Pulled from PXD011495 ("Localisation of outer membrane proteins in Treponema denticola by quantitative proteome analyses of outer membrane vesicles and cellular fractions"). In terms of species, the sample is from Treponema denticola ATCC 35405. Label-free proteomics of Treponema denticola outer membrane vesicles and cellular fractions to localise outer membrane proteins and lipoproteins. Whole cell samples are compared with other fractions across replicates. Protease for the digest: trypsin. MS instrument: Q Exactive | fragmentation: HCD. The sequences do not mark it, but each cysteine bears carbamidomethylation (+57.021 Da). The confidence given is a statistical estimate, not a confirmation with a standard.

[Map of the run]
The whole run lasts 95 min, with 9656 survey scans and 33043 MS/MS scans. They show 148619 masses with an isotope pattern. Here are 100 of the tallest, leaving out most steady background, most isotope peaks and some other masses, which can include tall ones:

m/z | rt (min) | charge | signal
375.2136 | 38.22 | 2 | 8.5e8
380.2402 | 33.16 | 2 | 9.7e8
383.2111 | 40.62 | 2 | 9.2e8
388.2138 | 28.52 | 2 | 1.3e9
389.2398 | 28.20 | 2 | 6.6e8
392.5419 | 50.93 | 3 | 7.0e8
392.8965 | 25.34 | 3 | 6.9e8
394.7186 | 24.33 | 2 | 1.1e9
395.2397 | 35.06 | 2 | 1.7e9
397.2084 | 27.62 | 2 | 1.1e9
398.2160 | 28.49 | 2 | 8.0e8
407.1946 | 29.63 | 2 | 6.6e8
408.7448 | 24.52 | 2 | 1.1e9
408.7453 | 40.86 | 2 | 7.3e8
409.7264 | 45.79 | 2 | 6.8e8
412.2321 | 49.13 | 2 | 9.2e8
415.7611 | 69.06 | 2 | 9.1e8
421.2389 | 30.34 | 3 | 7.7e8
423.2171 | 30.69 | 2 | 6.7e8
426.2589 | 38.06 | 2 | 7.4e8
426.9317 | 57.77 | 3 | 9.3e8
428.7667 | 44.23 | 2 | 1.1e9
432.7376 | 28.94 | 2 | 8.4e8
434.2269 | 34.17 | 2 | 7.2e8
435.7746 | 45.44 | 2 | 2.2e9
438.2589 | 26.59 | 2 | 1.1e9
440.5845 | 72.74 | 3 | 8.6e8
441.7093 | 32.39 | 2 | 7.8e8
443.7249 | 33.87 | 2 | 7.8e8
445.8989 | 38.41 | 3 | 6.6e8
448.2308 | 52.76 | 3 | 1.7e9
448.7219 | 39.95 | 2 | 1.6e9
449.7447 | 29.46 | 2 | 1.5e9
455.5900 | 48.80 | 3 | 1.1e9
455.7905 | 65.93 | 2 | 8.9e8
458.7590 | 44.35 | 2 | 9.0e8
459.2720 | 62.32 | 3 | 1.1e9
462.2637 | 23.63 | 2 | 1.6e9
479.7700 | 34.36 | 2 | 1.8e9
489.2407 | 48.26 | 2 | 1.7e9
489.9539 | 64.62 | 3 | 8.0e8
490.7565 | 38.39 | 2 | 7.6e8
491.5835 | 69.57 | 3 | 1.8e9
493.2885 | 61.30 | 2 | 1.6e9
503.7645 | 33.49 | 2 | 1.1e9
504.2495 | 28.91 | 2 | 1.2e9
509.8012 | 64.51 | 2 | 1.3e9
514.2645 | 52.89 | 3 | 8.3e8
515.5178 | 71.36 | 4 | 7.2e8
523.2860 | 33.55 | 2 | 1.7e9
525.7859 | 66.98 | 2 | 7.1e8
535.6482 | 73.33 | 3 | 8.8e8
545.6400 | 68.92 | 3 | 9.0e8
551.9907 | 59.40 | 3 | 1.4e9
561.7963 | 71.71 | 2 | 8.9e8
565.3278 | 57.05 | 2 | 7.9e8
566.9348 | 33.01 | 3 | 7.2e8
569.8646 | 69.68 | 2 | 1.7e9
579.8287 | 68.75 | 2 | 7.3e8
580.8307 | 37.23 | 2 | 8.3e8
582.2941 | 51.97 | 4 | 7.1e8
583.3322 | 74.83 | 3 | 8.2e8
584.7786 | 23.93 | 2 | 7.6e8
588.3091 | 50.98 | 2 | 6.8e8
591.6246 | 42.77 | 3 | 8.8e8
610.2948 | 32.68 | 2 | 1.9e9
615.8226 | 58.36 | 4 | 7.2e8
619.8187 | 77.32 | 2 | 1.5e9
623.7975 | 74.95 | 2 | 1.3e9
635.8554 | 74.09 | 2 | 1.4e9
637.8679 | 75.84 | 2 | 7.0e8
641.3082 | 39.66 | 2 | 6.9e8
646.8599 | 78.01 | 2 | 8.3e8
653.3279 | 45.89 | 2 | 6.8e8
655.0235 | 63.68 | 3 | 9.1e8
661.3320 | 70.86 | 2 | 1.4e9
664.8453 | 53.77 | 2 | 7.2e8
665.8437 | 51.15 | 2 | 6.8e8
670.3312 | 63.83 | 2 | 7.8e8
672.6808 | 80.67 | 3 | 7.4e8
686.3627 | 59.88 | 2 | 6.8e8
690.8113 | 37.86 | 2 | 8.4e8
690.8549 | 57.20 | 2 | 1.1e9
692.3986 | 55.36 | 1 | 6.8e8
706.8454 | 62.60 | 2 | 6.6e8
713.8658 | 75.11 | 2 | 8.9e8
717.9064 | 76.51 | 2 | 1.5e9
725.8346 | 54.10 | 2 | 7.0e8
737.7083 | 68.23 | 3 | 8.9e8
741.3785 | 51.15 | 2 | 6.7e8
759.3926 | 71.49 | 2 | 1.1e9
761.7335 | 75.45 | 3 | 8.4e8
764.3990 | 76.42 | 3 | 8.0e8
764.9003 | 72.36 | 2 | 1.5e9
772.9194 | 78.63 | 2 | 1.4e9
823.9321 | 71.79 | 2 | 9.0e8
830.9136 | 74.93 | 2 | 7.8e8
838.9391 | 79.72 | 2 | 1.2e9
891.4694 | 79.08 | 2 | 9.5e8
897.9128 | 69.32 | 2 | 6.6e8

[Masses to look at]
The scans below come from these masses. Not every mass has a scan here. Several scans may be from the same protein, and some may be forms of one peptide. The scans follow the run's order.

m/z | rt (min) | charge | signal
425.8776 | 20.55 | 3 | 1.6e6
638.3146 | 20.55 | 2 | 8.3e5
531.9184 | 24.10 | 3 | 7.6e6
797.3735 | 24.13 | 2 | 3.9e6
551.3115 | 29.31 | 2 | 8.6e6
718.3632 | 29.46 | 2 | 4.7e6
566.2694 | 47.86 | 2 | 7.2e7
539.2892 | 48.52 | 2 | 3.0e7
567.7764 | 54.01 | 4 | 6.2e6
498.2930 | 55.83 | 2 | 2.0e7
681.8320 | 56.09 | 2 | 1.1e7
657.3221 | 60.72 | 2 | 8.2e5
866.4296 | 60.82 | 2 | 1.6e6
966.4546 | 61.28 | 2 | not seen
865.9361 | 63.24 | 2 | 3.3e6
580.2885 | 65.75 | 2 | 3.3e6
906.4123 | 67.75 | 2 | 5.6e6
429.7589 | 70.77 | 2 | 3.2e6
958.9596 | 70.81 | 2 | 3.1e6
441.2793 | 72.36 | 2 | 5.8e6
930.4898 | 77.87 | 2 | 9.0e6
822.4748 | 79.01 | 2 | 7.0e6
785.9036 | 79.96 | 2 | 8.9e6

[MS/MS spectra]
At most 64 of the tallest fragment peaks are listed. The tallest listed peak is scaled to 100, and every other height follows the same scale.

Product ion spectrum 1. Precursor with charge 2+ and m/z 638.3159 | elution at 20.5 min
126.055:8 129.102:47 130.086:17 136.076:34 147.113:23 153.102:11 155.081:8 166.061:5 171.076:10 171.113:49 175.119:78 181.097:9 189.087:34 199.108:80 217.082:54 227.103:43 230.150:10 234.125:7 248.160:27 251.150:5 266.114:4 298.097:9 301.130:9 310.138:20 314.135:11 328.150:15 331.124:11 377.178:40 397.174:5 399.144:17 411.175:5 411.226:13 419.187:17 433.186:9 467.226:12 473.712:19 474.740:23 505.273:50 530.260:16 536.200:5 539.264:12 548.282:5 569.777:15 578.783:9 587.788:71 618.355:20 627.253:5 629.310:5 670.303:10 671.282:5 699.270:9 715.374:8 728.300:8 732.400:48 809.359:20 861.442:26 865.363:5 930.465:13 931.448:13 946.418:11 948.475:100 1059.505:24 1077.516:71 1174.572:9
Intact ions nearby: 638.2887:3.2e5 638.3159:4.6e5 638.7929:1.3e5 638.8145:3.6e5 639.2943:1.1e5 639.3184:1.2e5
What each peak is:
mz,ion
175.12,y1 +R
377.18,y3 +SD
505.27,y4 +K
618.36,y5 +I
732.40,y6 +N
861.44,y7 +E
948.48,y8 +S
474.74,y8(2+)
1077.52,y9 +E
539.26,y9(2+)
1174.57,y10 +P
587.79,y10(2+)
199.11,b2 +TP
328.15,b3 +E
715.37,y6-NH3
930.47,y8-H2O
931.45,y8-NH3
1059.51,y9-H2O
530.26,y9-H2O(2+)
578.78,y10-H2O(2+)
181.10,b2-H2O
310.14,b3-H2O
397.17,b4-H2O
171.11,a2
629.31,prec-H2O(2+)
227.10,int. PE
314.14,int. PES
331.12,int. SEN
670.30,int. PESENI
Likeliest peptide: TPESENIKSDR, confident, 99%
From: Arginine--tRNA ligase (argS, Q73P28)
Likely interfering peptide: SEIHCTHYTK, charge 2, m/z 638.29; its peaks: y1 147.11, b2 217.08, y2 248.16, y3 411.23, b4 467.23, y4 548.28, b5 627.25, b6 728.30, y6 809.36, b7 865.36, y7 946.42

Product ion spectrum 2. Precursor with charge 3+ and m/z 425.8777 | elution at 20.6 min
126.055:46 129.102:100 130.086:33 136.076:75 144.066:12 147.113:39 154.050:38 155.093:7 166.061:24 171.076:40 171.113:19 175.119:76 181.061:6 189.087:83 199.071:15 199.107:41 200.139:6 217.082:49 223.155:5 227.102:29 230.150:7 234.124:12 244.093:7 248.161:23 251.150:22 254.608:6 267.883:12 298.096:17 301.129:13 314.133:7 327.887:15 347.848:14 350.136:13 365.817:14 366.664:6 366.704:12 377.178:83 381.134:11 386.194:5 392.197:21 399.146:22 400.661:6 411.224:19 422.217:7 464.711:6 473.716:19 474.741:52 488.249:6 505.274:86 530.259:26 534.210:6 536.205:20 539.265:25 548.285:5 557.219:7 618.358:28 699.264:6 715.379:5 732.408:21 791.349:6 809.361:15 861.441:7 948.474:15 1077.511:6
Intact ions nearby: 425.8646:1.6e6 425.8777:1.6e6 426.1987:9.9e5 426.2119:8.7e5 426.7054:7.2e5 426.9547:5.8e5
The same neutral mass as scan 1, in a different charge state and at about the same time. Shared peaks include that scan's y3, y4, y5, y7, y8, y8(2+), y9 and y9(2+).
What each peak is:
mz,ion
175.12,y1 +R
377.18,y3 +SD
505.27,y4 +K
618.36,y5 +I
366.70,y6(2+) +N
861.44,y7 +E
948.47,y8 +S
474.74,y8(2+)
1077.51,y9 +E
539.27,y9(2+)
392.20,y10(3+) +P
199.11,b2 +TP
488.25,y4-NH3
715.38,y6-NH3
422.22,y7-H2O(2+)
530.26,y9-H2O(2+)
171.11,a2
314.13,int. PES
557.22,int. PESEN
Likeliest peptide: TPESENIKSDR, confident, 99%
From: Arginine--tRNA ligase (argS, Q73P28)

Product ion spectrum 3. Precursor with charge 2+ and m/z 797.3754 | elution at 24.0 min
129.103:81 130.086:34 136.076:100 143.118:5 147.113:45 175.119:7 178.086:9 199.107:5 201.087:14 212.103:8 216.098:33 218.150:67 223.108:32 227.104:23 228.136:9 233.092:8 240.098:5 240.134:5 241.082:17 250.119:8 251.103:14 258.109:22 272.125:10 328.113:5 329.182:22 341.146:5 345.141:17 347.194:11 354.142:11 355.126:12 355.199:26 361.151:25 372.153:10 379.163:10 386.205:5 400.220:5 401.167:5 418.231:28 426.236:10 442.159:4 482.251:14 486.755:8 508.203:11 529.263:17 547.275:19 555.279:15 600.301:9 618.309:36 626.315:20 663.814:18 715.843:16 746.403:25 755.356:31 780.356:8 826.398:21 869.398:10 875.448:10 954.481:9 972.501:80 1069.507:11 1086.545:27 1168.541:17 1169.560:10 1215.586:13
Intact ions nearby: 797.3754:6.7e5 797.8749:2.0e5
What each peak is:
mz,ion
147.11,y1 +K
218.15,y2 +A
347.19,y3 +E
418.23,y4 +A
547.28,y5 +E
618.31,y6 +A
746.40,y7 +K
875.45,y8 +E
972.50,y9 +P
486.76,y9(2+)
1086.55,y10 +N
1215.59,y11 +E
715.84,y13(2+) +SQ
251.10,b2 +YS
379.16,b3 +Q
508.20,b4 +E
129.10,y1-H2O
130.09,y1-NH3
329.18,y3-H2O
400.22,y4-H2O
529.26,y5-H2O
600.30,y6-H2O
663.81,y12-NH3(2+)
233.09,b2-H2O
361.15,b3-H2O
223.11,a2
199.11,int. PE-CO
201.09,int. AE
212.10,int. NP
216.10,int. SQ
227.10,int. PE
240.10,int. QE-H2O
258.11,int. QE
272.13,int. AEA
341.15,int. ENP
345.14,int. SQE
354.14,int. QEN-H2O
355.20,int. PEK
372.15,int. QEN
401.17,int. AEAE
426.24,int. PEKA
555.28,int. PEKAE
626.32,int. PEKAEA
136.08,imm Y
Likeliest peptide: YSQENPEKAEAEAK, confident, 99%
From: Arginine--tRNA ligase (argS, Q73P28)

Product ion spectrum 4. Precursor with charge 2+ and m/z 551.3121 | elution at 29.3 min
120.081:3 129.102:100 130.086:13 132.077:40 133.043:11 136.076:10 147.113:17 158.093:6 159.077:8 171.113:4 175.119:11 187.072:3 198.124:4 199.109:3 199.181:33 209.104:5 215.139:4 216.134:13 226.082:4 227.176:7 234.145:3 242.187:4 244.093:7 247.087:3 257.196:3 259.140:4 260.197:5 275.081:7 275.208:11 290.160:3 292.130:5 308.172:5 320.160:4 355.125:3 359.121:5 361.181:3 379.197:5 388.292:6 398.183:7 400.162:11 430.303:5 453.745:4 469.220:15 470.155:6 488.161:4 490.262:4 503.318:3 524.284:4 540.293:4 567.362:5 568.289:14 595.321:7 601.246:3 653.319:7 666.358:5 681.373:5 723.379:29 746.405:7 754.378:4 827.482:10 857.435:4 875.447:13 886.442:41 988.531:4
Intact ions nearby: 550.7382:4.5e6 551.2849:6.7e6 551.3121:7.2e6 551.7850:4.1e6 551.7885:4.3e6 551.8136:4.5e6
What each peak is:
mz,ion
147.11,y1 +K
275.21,y2 +K
388.29,y3 +I
503.32,y4 +D
746.41,y6 +NE
875.45,y7 +E
988.53,y8 +L
227.18,b2 +LL
129.10,y1-H2O
130.09,y1-NH3
257.20,y2-H2O
308.17,y5-NH3(2+)
857.44,y7-H2O
199.18,a2
359.12,int. NED
488.16,int. ENED
Likeliest peptide: LLENEDIKK, confident, 99%
From: Arginine--tRNA ligase (argS, Q73P28)

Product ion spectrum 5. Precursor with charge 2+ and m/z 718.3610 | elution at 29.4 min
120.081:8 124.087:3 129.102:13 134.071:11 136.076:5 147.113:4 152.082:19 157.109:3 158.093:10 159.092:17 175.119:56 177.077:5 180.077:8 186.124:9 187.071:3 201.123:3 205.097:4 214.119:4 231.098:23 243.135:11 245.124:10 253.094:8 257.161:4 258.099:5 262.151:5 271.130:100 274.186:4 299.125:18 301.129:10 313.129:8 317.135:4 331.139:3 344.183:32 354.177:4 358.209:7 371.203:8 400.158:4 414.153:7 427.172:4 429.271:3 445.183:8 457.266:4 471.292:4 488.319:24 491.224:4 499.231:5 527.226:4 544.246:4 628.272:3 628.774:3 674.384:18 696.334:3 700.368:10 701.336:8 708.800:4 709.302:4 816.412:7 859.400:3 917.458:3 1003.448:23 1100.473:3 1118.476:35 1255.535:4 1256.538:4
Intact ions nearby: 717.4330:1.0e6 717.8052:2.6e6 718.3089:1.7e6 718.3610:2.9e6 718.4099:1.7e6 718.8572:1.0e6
What each peak is:
mz,ion
147.11,y1 +K
816.41,y7
917.46,y8 +T
205.10,b2 +FG
129.10,y1-H2O
701.34,y6-H2O
120.08,imm F
Likeliest peptide: FGEGKTPESENIK, possible, 40%
From: Arginine--tRNA ligase (argS, Q73P28), if the peptide is right

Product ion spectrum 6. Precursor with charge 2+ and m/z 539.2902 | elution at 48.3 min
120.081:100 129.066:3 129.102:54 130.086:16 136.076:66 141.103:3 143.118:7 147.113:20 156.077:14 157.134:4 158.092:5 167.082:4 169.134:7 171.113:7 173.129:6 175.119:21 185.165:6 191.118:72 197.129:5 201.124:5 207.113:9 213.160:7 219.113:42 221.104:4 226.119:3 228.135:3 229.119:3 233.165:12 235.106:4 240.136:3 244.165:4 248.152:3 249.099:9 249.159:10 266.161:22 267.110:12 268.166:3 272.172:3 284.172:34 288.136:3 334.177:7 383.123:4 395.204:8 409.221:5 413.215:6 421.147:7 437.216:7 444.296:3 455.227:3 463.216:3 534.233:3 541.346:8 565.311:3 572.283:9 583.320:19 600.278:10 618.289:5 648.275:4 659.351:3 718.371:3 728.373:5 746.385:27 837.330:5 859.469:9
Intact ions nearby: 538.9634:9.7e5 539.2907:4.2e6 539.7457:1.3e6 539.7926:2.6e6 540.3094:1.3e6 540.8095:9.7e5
What each peak is:
mz,ion
147.11,y1 +K
284.17,y2 +H
413.22,y3 +E
583.32,y5 +GL
746.39,y6 +Y
859.47,y7 +I
219.11,b2 +AF
129.10,y1-H2O
130.09,y1-NH3
266.16,y2-H2O
395.20,y3-H2O
565.31,y5-H2O
728.37,y6-H2O
191.12,a2
143.12,int. GL-CO
171.11,int. GL
249.10,int. EH-H2O
267.11,int. EH
334.18,int. IYG
437.22,int. GLEH
463.22,int. YGLE
120.08,imm F
136.08,imm Y
Likeliest peptide: AFIYGLEHK, confident, 99%
From: Probable tRNA sulfurtransferase (thiI, Q73K23)

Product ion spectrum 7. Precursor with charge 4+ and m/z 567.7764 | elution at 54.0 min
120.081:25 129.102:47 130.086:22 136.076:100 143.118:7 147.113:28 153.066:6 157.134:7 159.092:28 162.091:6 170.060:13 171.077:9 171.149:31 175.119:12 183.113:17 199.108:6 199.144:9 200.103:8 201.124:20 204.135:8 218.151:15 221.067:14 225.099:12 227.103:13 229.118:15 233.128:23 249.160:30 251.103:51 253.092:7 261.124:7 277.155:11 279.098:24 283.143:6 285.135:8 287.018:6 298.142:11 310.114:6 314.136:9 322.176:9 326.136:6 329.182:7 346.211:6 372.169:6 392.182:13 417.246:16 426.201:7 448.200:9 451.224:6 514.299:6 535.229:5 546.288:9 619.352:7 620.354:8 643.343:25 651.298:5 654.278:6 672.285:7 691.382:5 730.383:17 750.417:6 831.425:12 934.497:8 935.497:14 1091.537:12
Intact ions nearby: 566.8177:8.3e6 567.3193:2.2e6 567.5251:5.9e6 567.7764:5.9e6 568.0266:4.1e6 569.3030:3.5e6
What each peak is:
mz,ion
147.11,y1 +K
218.15,y2 +A
346.21,y3 +Q
417.25,y4 +A
546.29,y5 +E
643.34,y6 +P
322.18,y6(2+)
730.38,y7 +S
831.43,y8 +T
1091.54,y10 +PY
229.12,b2 +LD
392.18,b3 +Y
129.10,y1-H2O
130.09,y1-NH3
329.18,y3-NH3
201.12,a2
298.14,int. PEA
314.14,int. SPE
372.17,int. FHS
426.20,int. PEAQ
448.20,int. YFH
535.23,int. YFHS
120.08,imm F
136.08,imm Y
Likeliest peptide: LDYIYFHSHPYTSPEAQAK with an M+1 precursor, confident, 99%
From: Probable tRNA sulfurtransferase (thiI, Q73K23)

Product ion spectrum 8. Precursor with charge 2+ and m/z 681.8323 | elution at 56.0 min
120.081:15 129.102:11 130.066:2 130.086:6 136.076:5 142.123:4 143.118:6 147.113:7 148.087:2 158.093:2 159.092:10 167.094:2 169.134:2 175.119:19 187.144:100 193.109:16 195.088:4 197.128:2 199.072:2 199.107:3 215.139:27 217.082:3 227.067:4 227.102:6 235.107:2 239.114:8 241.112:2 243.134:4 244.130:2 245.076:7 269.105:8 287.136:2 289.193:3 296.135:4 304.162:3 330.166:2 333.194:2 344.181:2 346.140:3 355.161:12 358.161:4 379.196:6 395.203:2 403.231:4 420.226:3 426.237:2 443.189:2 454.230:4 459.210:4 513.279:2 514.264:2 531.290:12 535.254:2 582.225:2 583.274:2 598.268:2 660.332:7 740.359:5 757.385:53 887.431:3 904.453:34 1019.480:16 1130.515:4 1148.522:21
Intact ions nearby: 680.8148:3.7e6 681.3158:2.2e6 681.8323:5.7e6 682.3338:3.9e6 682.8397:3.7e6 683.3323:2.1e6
What each peak is:
mz,ion
175.12,y1 +R
304.16,y2 +E
403.23,y3 +V
531.29,y4 +Q
660.33,y5 +E
757.39,y6 +P
379.20,y6(2+)
904.45,y7 +F
1019.48,y8 +D
1148.52,y9 +E
215.14,b2 +TL
344.18,b3 +E
459.21,b4 +D
158.09,y1-NH3
287.14,y2-NH3
513.28,y4-H2O
514.26,y4-NH3
740.36,y6-NH3
887.43,y7-NH3
1130.52,y9-H2O
197.13,b2-H2O
187.14,a2
199.11,int. PE-CO
217.08,int. ED-CO
227.07,int. ED-H2O
227.10,int. PE
243.13,int. LE
245.08,int. ED
355.16,int. PEQ
358.16,int. LED
454.23,int. PEQV
583.27,int. PEQVE
120.08,imm F
Likeliest peptide: TLEDFPEQVER, confident, 99%
From: Arginine--tRNA ligase (argS, Q73P28)

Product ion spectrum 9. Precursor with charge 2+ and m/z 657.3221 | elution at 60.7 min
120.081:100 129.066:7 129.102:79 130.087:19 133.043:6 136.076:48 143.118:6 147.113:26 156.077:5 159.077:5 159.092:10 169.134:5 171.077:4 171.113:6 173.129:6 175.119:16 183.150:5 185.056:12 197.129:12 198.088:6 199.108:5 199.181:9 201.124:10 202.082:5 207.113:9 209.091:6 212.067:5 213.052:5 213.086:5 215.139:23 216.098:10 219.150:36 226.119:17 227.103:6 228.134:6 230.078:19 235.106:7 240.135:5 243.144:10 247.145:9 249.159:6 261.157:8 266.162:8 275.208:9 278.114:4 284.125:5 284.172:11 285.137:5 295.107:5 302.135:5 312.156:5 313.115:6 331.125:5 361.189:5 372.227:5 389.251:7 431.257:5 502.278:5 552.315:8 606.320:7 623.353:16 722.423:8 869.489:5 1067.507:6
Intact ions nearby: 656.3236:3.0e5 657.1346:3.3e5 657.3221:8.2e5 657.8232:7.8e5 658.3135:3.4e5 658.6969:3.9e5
What each peak is:
mz,ion
147.11,y1 +K
284.17,y2 +H
502.28,y4 +AF
1067.51,y9
247.15,b2 +FV
129.10,y1-H2O
130.09,y1-NH3
266.16,y2-H2O
219.15,a2
120.08,imm F
136.08,imm Y
Likeliest peptide: FVGDMYVAFHK, probable, 90%
From: Arginine--tRNA ligase (argS, Q73P28)

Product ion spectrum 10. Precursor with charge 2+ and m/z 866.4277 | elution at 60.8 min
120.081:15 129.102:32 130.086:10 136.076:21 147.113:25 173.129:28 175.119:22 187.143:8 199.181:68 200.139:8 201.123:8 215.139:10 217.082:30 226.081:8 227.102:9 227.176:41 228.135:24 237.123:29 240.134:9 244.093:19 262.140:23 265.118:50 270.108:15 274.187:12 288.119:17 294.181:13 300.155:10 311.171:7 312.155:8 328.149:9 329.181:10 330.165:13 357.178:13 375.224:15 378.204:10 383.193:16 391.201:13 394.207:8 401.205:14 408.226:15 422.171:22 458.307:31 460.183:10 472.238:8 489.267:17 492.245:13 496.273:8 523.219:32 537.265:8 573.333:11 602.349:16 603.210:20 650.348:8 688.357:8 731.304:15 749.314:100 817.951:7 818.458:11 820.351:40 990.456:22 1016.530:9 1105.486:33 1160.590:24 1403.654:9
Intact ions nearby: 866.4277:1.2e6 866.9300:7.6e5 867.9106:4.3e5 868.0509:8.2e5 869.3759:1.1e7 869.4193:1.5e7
What each peak is:
mz,ion
147.11,y1 +K
262.14,y2 +D
422.17,y3 +C
523.22,y4 +T
749.31,y6 +PE
820.35,y7 +A
990.46,y9 +GI
1105.49,y10 +N(+0.98)
227.18,b2 +II
129.10,y1-H2O
130.09,y1-NH3
731.30,y6-H2O
496.27,b5-H2O
199.18,a2
270.11,int. ADT-H2O
288.12,int. ADT
300.16,int. IAD
312.16,int. DTL-H2O
328.15,int. PET
330.17,int. DTL
357.18,int. N(+0.98)GIA
401.21,int. IADT
603.21,int. PETCD
Likeliest peptide: IIADTLN(+0.98)GIAPETCDK, confident, 99%
From: Arginine--tRNA ligase (argS, Q73P28)

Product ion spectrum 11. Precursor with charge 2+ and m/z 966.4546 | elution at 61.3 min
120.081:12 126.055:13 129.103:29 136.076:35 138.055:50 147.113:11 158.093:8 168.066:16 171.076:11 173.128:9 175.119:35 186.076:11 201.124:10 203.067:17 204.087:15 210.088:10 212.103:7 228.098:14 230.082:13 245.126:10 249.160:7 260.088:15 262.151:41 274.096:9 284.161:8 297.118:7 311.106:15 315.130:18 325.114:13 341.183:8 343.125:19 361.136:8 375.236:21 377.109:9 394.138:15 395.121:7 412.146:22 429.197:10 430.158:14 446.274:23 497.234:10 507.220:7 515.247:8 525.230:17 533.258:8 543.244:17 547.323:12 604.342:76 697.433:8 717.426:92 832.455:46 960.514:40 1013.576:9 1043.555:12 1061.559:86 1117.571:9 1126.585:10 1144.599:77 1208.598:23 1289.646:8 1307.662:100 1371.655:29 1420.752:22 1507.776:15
What each peak is:
mz,ion
175.12,y1 +R
262.15,y2 +S
375.24,y3 +I
446.27,y4 +A
547.32,y5 +T
604.34,y6 +G
717.43,y7 +I
832.46,y8 +D
960.51,y9 +Q
1061.56,y10 +T
1208.60,y11 +M(+15.99)
1371.66,y12 +Y
203.07,b2 +SD
260.09,b3 +G
361.14,b4 +T
158.09,y1-NH3
245.13,y2-NH3
1043.56,y10-H2O
1144.60,y11-CH4SO
1307.66,y12-CH4SO
1420.75,y13-CH4SO
1507.78,y14-CH4SO
343.13,b4-H2O
430.16,b5-H2O
543.24,b6-H2O
173.13,int. SL-CO
201.12,int. SL
311.11,int. YM(+15.99)
136.08,imm Y
Likeliest peptide: SDGTSLYM(+15.99)TQDIGTAISR, confident, 99%
From: Arginine--tRNA ligase (argS, Q73P28)

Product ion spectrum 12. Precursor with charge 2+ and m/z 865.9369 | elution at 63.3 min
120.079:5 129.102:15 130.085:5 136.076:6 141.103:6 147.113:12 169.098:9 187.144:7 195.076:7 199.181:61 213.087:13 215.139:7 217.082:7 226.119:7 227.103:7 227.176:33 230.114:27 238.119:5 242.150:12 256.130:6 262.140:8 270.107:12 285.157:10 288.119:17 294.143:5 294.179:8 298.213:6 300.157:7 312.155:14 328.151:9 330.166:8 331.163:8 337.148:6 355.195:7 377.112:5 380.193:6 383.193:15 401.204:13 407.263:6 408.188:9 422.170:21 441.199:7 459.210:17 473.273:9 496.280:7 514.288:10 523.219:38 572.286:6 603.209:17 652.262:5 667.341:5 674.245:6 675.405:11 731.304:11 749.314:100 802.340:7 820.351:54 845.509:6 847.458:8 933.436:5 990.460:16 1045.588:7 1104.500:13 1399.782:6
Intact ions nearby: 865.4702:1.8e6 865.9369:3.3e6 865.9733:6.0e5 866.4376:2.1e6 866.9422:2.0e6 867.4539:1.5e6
Against scan 10, this peptide measures about 0.98 Da lighter. Recurring here: that scan's b2, y1, y2, y3, y4, y6, y7 and y9. Shifted by that mass: that scan's y10 to 1104.50.
What each peak is:
mz,ion
147.11,y1 +K
262.14,y2 +D
422.17,y3 +C
523.22,y4 +T
652.26,y5 +E
749.31,y6 +P
820.35,y7 +A
933.44,y8 +I
990.46,y9 +G
1104.50,y10 +N
227.18,b2 +II
298.21,b3 +A
514.29,b5 +DT
129.10,y1-H2O
130.09,y1-NH3
731.30,y6-H2O
802.34,y7-H2O
496.28,b5-H2O
199.18,a2
141.10,int. AP-CO
169.10,int. AP
187.14,int. TL-CO
215.14,int. TL
217.08,int. DT
227.10,int. PE
242.15,int. GIA
270.11,int. ADT-H2O
285.16,int. LNG
288.12,int. ADT
300.16,int. IAD
312.16,int. DTL-H2O
328.15,int. PET
330.17,int. DTL
377.11,int. TCD
401.20,int. IADT
603.21,int. PETCD
Likeliest peptide: IIADTLNGIAPETCDK, confident, 99%
From: Arginine--tRNA ligase (argS, Q73P28)

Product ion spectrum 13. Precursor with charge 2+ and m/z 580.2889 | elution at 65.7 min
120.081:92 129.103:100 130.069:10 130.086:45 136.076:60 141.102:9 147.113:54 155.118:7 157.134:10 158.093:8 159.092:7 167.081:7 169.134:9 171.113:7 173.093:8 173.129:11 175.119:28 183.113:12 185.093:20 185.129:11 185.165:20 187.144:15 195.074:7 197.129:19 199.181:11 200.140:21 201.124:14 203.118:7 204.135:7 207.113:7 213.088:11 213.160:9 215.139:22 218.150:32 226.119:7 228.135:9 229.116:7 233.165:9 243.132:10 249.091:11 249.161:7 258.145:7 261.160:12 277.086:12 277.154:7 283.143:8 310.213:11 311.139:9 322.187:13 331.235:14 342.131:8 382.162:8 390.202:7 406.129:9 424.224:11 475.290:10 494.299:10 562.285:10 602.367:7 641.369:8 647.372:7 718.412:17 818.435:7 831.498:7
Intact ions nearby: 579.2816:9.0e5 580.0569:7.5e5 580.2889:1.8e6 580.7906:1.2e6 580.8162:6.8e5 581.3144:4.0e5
What each peak is:
mz,ion
147.11,y1 +K
218.15,y2 +A
331.24,y3 +L
494.30,y4 +Y
641.37,y5 +F
277.09,b2 +M(+15.99)E
406.13,b3 +E
129.10,y1-H2O
130.09,y1-NH3
200.14,y2-H2O
201.12,y2-NH3
213.09,b2-CH4SO
342.13,b3-CH4SO
249.09,a2
390.20,int. ELF
424.22,int. LFY
120.08,imm F
136.08,imm Y
Likeliest peptide: M(+15.99)EELFYLAK, confident, 99%
From: Probable tRNA sulfurtransferase (thiI, Q73K23)

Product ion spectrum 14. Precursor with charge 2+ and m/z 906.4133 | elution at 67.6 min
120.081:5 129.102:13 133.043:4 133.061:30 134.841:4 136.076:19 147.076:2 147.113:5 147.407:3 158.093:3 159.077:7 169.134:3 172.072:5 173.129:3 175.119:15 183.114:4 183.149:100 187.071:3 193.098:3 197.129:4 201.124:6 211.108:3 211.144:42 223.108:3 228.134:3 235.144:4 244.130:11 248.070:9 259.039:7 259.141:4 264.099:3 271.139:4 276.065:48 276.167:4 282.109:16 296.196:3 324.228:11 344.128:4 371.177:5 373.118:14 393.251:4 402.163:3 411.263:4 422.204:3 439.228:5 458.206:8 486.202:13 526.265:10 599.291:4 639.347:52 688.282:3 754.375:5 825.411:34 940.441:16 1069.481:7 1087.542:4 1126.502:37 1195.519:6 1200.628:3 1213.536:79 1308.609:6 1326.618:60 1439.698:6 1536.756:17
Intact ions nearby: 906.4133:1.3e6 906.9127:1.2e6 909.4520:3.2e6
What each peak is:
mz,ion
175.12,y1 +R
276.17,y2 +T
439.23,y3 +Y
526.27,y4 +S
639.35,y5 +L
754.38,y6 +D
825.41,y7 +A
940.44,y8 +D
1069.48,y9 +E
1126.50,y10 +G
1213.54,y11 +S
1326.62,y12 +L
1439.70,y13 +I
1536.76,y14 +P
276.07,b2 +DC
373.12,b3 +P
486.20,b4 +I
599.29,b5 +L
158.09,y1-NH3
259.14,y2-NH3
422.20,y3-NH3
1195.52,y11-H2O
1308.61,y12-H2O
248.07,a2
458.21,a4
159.08,int. GE-CO
173.13,int. LS-CO
183.11,int. LS-H2O
183.15,int. PI-CO
187.07,int. GE
201.12,int. LS
211.14,int. PI
324.23,int. PIL
371.18,int. CPI
411.26,int. PILS
133.04,imm C(cam)
136.08,imm Y
Likeliest peptide: DCPILSGEDADLSYTR, confident, 99%
From: Arginine--tRNA ligase (argS, Q73P28)

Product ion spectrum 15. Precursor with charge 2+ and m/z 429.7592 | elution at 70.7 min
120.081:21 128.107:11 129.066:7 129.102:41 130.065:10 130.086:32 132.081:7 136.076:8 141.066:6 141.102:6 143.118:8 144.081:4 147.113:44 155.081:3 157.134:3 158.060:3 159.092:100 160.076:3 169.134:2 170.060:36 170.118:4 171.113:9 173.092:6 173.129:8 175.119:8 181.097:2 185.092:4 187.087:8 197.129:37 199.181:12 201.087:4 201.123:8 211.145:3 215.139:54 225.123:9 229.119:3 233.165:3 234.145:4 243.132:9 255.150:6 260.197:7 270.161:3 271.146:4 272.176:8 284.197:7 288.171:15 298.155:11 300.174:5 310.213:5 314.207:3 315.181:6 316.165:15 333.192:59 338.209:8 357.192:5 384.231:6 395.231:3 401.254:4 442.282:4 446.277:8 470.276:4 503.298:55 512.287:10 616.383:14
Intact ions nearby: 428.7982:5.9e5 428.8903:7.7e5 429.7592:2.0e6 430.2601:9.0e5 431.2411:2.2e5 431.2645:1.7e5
What each peak is:
mz,ion
147.11,y1 +K
333.19,y2 +W
446.28,y3 +L
503.30,y4 +G
616.38,y5 +I
243.13,b2 +EL
129.10,y1-H2O
130.09,y1-NH3
315.18,y2-H2O
316.17,y2-NH3
225.12,b2-H2O
338.21,b3-H2O
395.23,b4-H2O
215.14,a2
143.12,int. IG-CO
171.11,int. IG
284.20,int. LIG
357.19,int. GLW
470.28,int. IGLW
159.09,imm W
Likeliest peptide: ELIGLWK, confident, 99%
From: Arginine--tRNA ligase (argS, Q73P28)

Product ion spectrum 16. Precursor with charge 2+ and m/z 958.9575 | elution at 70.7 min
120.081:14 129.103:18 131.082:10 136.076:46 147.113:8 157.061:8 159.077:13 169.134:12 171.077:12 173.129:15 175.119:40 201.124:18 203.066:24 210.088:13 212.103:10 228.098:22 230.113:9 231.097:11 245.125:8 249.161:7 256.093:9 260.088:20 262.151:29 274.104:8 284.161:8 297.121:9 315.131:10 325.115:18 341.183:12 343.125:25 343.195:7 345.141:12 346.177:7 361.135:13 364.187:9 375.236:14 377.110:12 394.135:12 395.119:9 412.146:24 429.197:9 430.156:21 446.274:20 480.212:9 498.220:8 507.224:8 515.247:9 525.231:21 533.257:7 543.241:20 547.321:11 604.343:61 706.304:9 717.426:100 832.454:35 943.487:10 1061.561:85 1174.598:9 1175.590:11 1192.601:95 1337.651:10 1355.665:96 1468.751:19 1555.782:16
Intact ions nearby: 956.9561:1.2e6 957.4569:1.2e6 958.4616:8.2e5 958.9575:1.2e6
What each peak is:
mz,ion
175.12,y1 +R
262.15,y2 +S
375.24,y3 +I
446.27,y4 +A
547.32,y5 +T
604.34,y6 +G
717.43,y7 +I
832.45,y8 +D
1061.56,y10 +TQ
1192.60,y11 +M
1355.67,y12 +Y
1468.75,y13 +L
1555.78,y14 +S
203.07,b2 +SD
260.09,b3 +G
361.14,b4 +T
245.13,y2-NH3
943.49,y9-NH3
1174.60,y11-H2O
1337.65,y12-H2O
343.13,b4-H2O
430.16,b5-H2O
543.24,b6-H2O
706.30,b7-H2O
131.08,int. GT-CO
159.08,int. GT
173.13,int. SL-CO
201.12,int. SL
212.10,int. TQ-H2O
230.11,int. TQ
256.09,int. DGT-H2O
274.10,int. DGT
345.14,int. TQD
346.18,int. SLY-H2O
364.19,int. SLY
136.08,imm Y
Likeliest peptide: SDGTSLYMTQDIGTAISR with an M+1 precursor, confident, 99%
From: Arginine--tRNA ligase (argS, Q73P28)

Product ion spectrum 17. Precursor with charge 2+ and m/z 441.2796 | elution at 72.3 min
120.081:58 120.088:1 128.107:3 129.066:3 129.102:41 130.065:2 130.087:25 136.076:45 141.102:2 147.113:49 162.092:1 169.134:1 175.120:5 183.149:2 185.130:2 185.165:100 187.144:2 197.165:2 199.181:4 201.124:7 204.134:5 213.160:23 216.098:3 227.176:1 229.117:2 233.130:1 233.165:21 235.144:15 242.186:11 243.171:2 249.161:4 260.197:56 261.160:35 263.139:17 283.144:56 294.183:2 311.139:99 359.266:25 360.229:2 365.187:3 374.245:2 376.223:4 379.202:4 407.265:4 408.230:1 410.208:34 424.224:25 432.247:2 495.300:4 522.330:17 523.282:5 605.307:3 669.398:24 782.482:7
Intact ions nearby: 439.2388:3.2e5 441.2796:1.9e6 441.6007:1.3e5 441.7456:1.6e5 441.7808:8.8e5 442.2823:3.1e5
What each peak is:
mz,ion
147.11,y1 +K
260.20,y2 +L
359.27,y3 +V
522.33,y4 +Y
669.40,y5 +F
782.48,y6 +L
213.16,b2 +VL
360.23,b3 +F
129.10,y1-H2O
130.09,y1-NH3
242.19,y2-H2O
243.17,y2-NH3
185.17,a2
233.17,int. LF-CO
235.14,int. YV-CO
261.16,int. LF
263.14,int. YV
283.14,int. FY-CO
311.14,int. FY
376.22,int. YVL
410.21,int. FYV
424.22,int. LFY
120.08,imm F
136.08,imm Y
Likeliest peptide: VLFYVLK, confident, 99%
From: Arginine--tRNA ligase (argS, Q73P28)

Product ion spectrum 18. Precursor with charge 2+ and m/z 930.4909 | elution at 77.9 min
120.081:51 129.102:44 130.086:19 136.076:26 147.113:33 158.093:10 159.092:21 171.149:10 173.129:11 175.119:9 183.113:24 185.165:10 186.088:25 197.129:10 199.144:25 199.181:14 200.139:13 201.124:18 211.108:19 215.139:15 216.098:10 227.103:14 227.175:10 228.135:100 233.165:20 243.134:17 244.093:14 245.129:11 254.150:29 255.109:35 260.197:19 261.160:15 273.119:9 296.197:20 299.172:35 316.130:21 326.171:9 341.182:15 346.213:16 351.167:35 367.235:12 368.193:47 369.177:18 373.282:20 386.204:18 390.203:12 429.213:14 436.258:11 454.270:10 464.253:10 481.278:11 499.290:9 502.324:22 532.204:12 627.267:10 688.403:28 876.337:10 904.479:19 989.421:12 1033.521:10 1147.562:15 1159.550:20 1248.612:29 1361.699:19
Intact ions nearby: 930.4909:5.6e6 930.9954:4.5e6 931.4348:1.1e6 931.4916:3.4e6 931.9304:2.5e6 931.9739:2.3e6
What each peak is:
mz,ion
147.11,y1 +K
260.20,y2 +L
373.28,y3 +L
502.32,y4 +E
688.40,y5 +W
904.48,y7 +SE
1033.52,y8 +E
1147.56,y9 +N
1248.61,y10 +T
1361.70,y11 +L
228.14,b2 +LN
299.17,b3 +A
386.20,b4 +S
499.29,b5 +L
129.10,y1-H2O
130.09,y1-NH3
211.11,b2-NH3
368.19,b4-H2O
369.18,b4-NH3
481.28,b5-H2O
200.14,a2
158.09,int. NA-CO
173.13,int. SL-CO
183.11,int. SL-H2O
186.09,int. NA
197.13,int. LT-H2O
199.18,int. LL-CO
201.12,int. SL
215.14,int. LT
216.10,int. TN
227.18,int. LL
243.13,int. EL
244.09,int. NE
255.11,int. NAS-H2O
273.12,int. NAS
316.13,int. EW
429.21,int. WEL
532.20,int. ESEW
159.09,imm W
Likeliest peptide: LNASLLTNESEWELLK, confident, 99%
From: Arginine--tRNA ligase (argS, Q73P28)

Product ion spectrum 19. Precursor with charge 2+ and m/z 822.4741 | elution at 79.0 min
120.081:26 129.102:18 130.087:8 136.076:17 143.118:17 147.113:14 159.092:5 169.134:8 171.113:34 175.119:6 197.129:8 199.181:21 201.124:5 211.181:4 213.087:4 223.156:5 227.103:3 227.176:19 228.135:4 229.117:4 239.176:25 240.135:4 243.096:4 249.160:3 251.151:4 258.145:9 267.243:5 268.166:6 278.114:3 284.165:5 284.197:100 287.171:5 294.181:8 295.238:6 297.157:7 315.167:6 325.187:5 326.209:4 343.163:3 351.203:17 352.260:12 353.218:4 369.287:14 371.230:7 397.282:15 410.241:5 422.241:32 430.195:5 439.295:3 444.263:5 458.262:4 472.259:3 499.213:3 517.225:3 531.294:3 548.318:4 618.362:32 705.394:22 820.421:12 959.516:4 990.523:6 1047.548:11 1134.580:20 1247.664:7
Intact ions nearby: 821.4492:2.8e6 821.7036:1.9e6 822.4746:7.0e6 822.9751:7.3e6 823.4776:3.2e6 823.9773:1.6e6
What each peak is:
mz,ion
147.11,y1 +K
294.18,y2 +F
351.20,y3 +G
422.24,y4 +A
618.36,y6 +PV
705.39,y7 +S
820.42,y8 +D
990.52,y10 +GI
1047.55,y11 +G
1134.58,y12 +S
1247.66,y13 +L
171.11,b2 +GL
284.20,b3 +L
397.28,b4 +L
129.10,y1-H2O
130.09,y1-NH3
143.12,a2
369.29,a4
169.13,int. PV-CO
197.13,int. PV
199.18,int. LL-CO
201.12,int. LS
227.18,int. LL
228.14,int. GGI
229.12,int. ID
240.14,int. LSG-H2O
258.15,int. LSG
268.17,int. PVA
315.17,int. LSGG
325.19,int. PVAG
343.16,int. GGID
371.23,int. LLSG
472.26,int. PVAGF
120.08,imm F
Likeliest peptide: GLLLLSGGIDSPVAGFK, confident, 99%
From: Probable tRNA sulfurtransferase (thiI, Q73K23)

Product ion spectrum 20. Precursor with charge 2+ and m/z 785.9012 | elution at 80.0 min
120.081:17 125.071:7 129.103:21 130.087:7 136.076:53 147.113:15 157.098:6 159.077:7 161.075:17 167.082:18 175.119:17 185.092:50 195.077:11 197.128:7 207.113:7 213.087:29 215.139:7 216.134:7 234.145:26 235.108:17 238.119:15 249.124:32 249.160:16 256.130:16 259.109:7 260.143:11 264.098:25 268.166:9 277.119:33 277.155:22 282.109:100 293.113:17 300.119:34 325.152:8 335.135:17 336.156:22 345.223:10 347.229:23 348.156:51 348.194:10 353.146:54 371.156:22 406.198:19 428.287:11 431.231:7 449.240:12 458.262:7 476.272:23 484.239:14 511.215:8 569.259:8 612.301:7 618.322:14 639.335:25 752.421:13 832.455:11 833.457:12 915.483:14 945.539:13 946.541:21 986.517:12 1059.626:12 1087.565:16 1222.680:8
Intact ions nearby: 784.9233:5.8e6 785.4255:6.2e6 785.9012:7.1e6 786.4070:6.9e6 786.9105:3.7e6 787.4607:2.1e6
What each peak is:
mz,ion
147.11,y1 +K
234.15,y2 +S
347.23,y3 +L
476.27,y4 +E
639.34,y5 +Y
752.42,y6 +L
915.48,y7 +Y
986.52,y8 +A
1087.57,y9 +T
213.09,b2 +DP
300.12,b3 +S
371.16,b4 +A
484.24,b5 +L
129.10,y1-H2O
130.09,y1-NH3
216.13,y2-H2O
458.26,y4-H2O
449.24,y7-H2O(2+)
195.08,b2-H2O
282.11,b3-H2O
353.15,b4-H2O
185.09,a2
159.08,int. SA
197.13,int. LT-H2O
207.11,int. AY-CO
215.14,int. LT
235.11,int. AY
238.12,int. PSA-H2O
249.16,int. YL-CO
256.13,int. PSA
277.16,int. YL
293.11,int. YE
336.16,int. TAY
348.19,int. AYL
406.20,int. LYE
569.26,int. YLYE
136.08,imm Y
Likeliest peptide: DPSALTAYLYELSK, confident, 99%
From: Arginine--tRNA ligase (argS, Q73P28)

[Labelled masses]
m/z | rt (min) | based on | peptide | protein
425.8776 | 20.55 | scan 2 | TPESENIKSDR | argS
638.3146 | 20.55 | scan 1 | TPESENIKSDR | argS
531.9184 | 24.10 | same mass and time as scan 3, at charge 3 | YSQENPEKAEAEAK | argS
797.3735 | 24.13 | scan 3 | YSQENPEKAEAEAK | argS
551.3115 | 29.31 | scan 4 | LLENEDIKK | argS
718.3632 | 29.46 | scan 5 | FGEGKTPESENIK (only a guess) | argS, if the peptide is right
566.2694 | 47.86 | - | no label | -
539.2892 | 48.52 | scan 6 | AFIYGLEHK | thiI
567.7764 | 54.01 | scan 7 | LDYIYFHSHPYTSPEAQAK with an M+1 precursor | thiI
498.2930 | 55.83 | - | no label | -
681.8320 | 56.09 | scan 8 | TLEDFPEQVER | argS
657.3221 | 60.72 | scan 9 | FVGDMYVAFHK | argS
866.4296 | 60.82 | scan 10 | IIADTLN(+0.98)GIAPETCDK | argS
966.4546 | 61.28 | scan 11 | SDGTSLYM(+15.99)TQDIGTAISR | argS
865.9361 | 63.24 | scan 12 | IIADTLNGIAPETCDK | argS
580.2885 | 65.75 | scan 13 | M(+15.99)EELFYLAK | thiI
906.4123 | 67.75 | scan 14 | DCPILSGEDADLSYTR | argS
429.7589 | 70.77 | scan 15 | ELIGLWK | argS
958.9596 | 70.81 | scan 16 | SDGTSLYMTQDIGTAISR with an M+1 precursor | argS
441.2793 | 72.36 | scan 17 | VLFYVLK | argS
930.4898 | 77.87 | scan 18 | LNASLLTNESEWELLK | argS
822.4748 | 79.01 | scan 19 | GLLLLSGGIDSPVAGFK | thiI
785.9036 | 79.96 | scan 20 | DPSALTAYLYELSK | argS

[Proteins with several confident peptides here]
- Scans 1, 2, 3, 4, 8, 9, 10, 11, 12, 14, 15, 16, 17, 18 and 20: 12 peptides of Arginine--tRNA ligase (argS, Q73P28). These scans cover residues 11-26, 71-79, 191-226, 239-245, 317-334, 357-363, 496-522, 528-541 and 549-564 of its 590 residues. Scan 5 may belong here too.
- Scans 6, 7, 13 and 19: 4 peptides of Probable tRNA sulfurtransferase (thiI, Q73K23). These scans cover residues 1-9, 157-165, 178-194 and 202-220 of its 387 residues.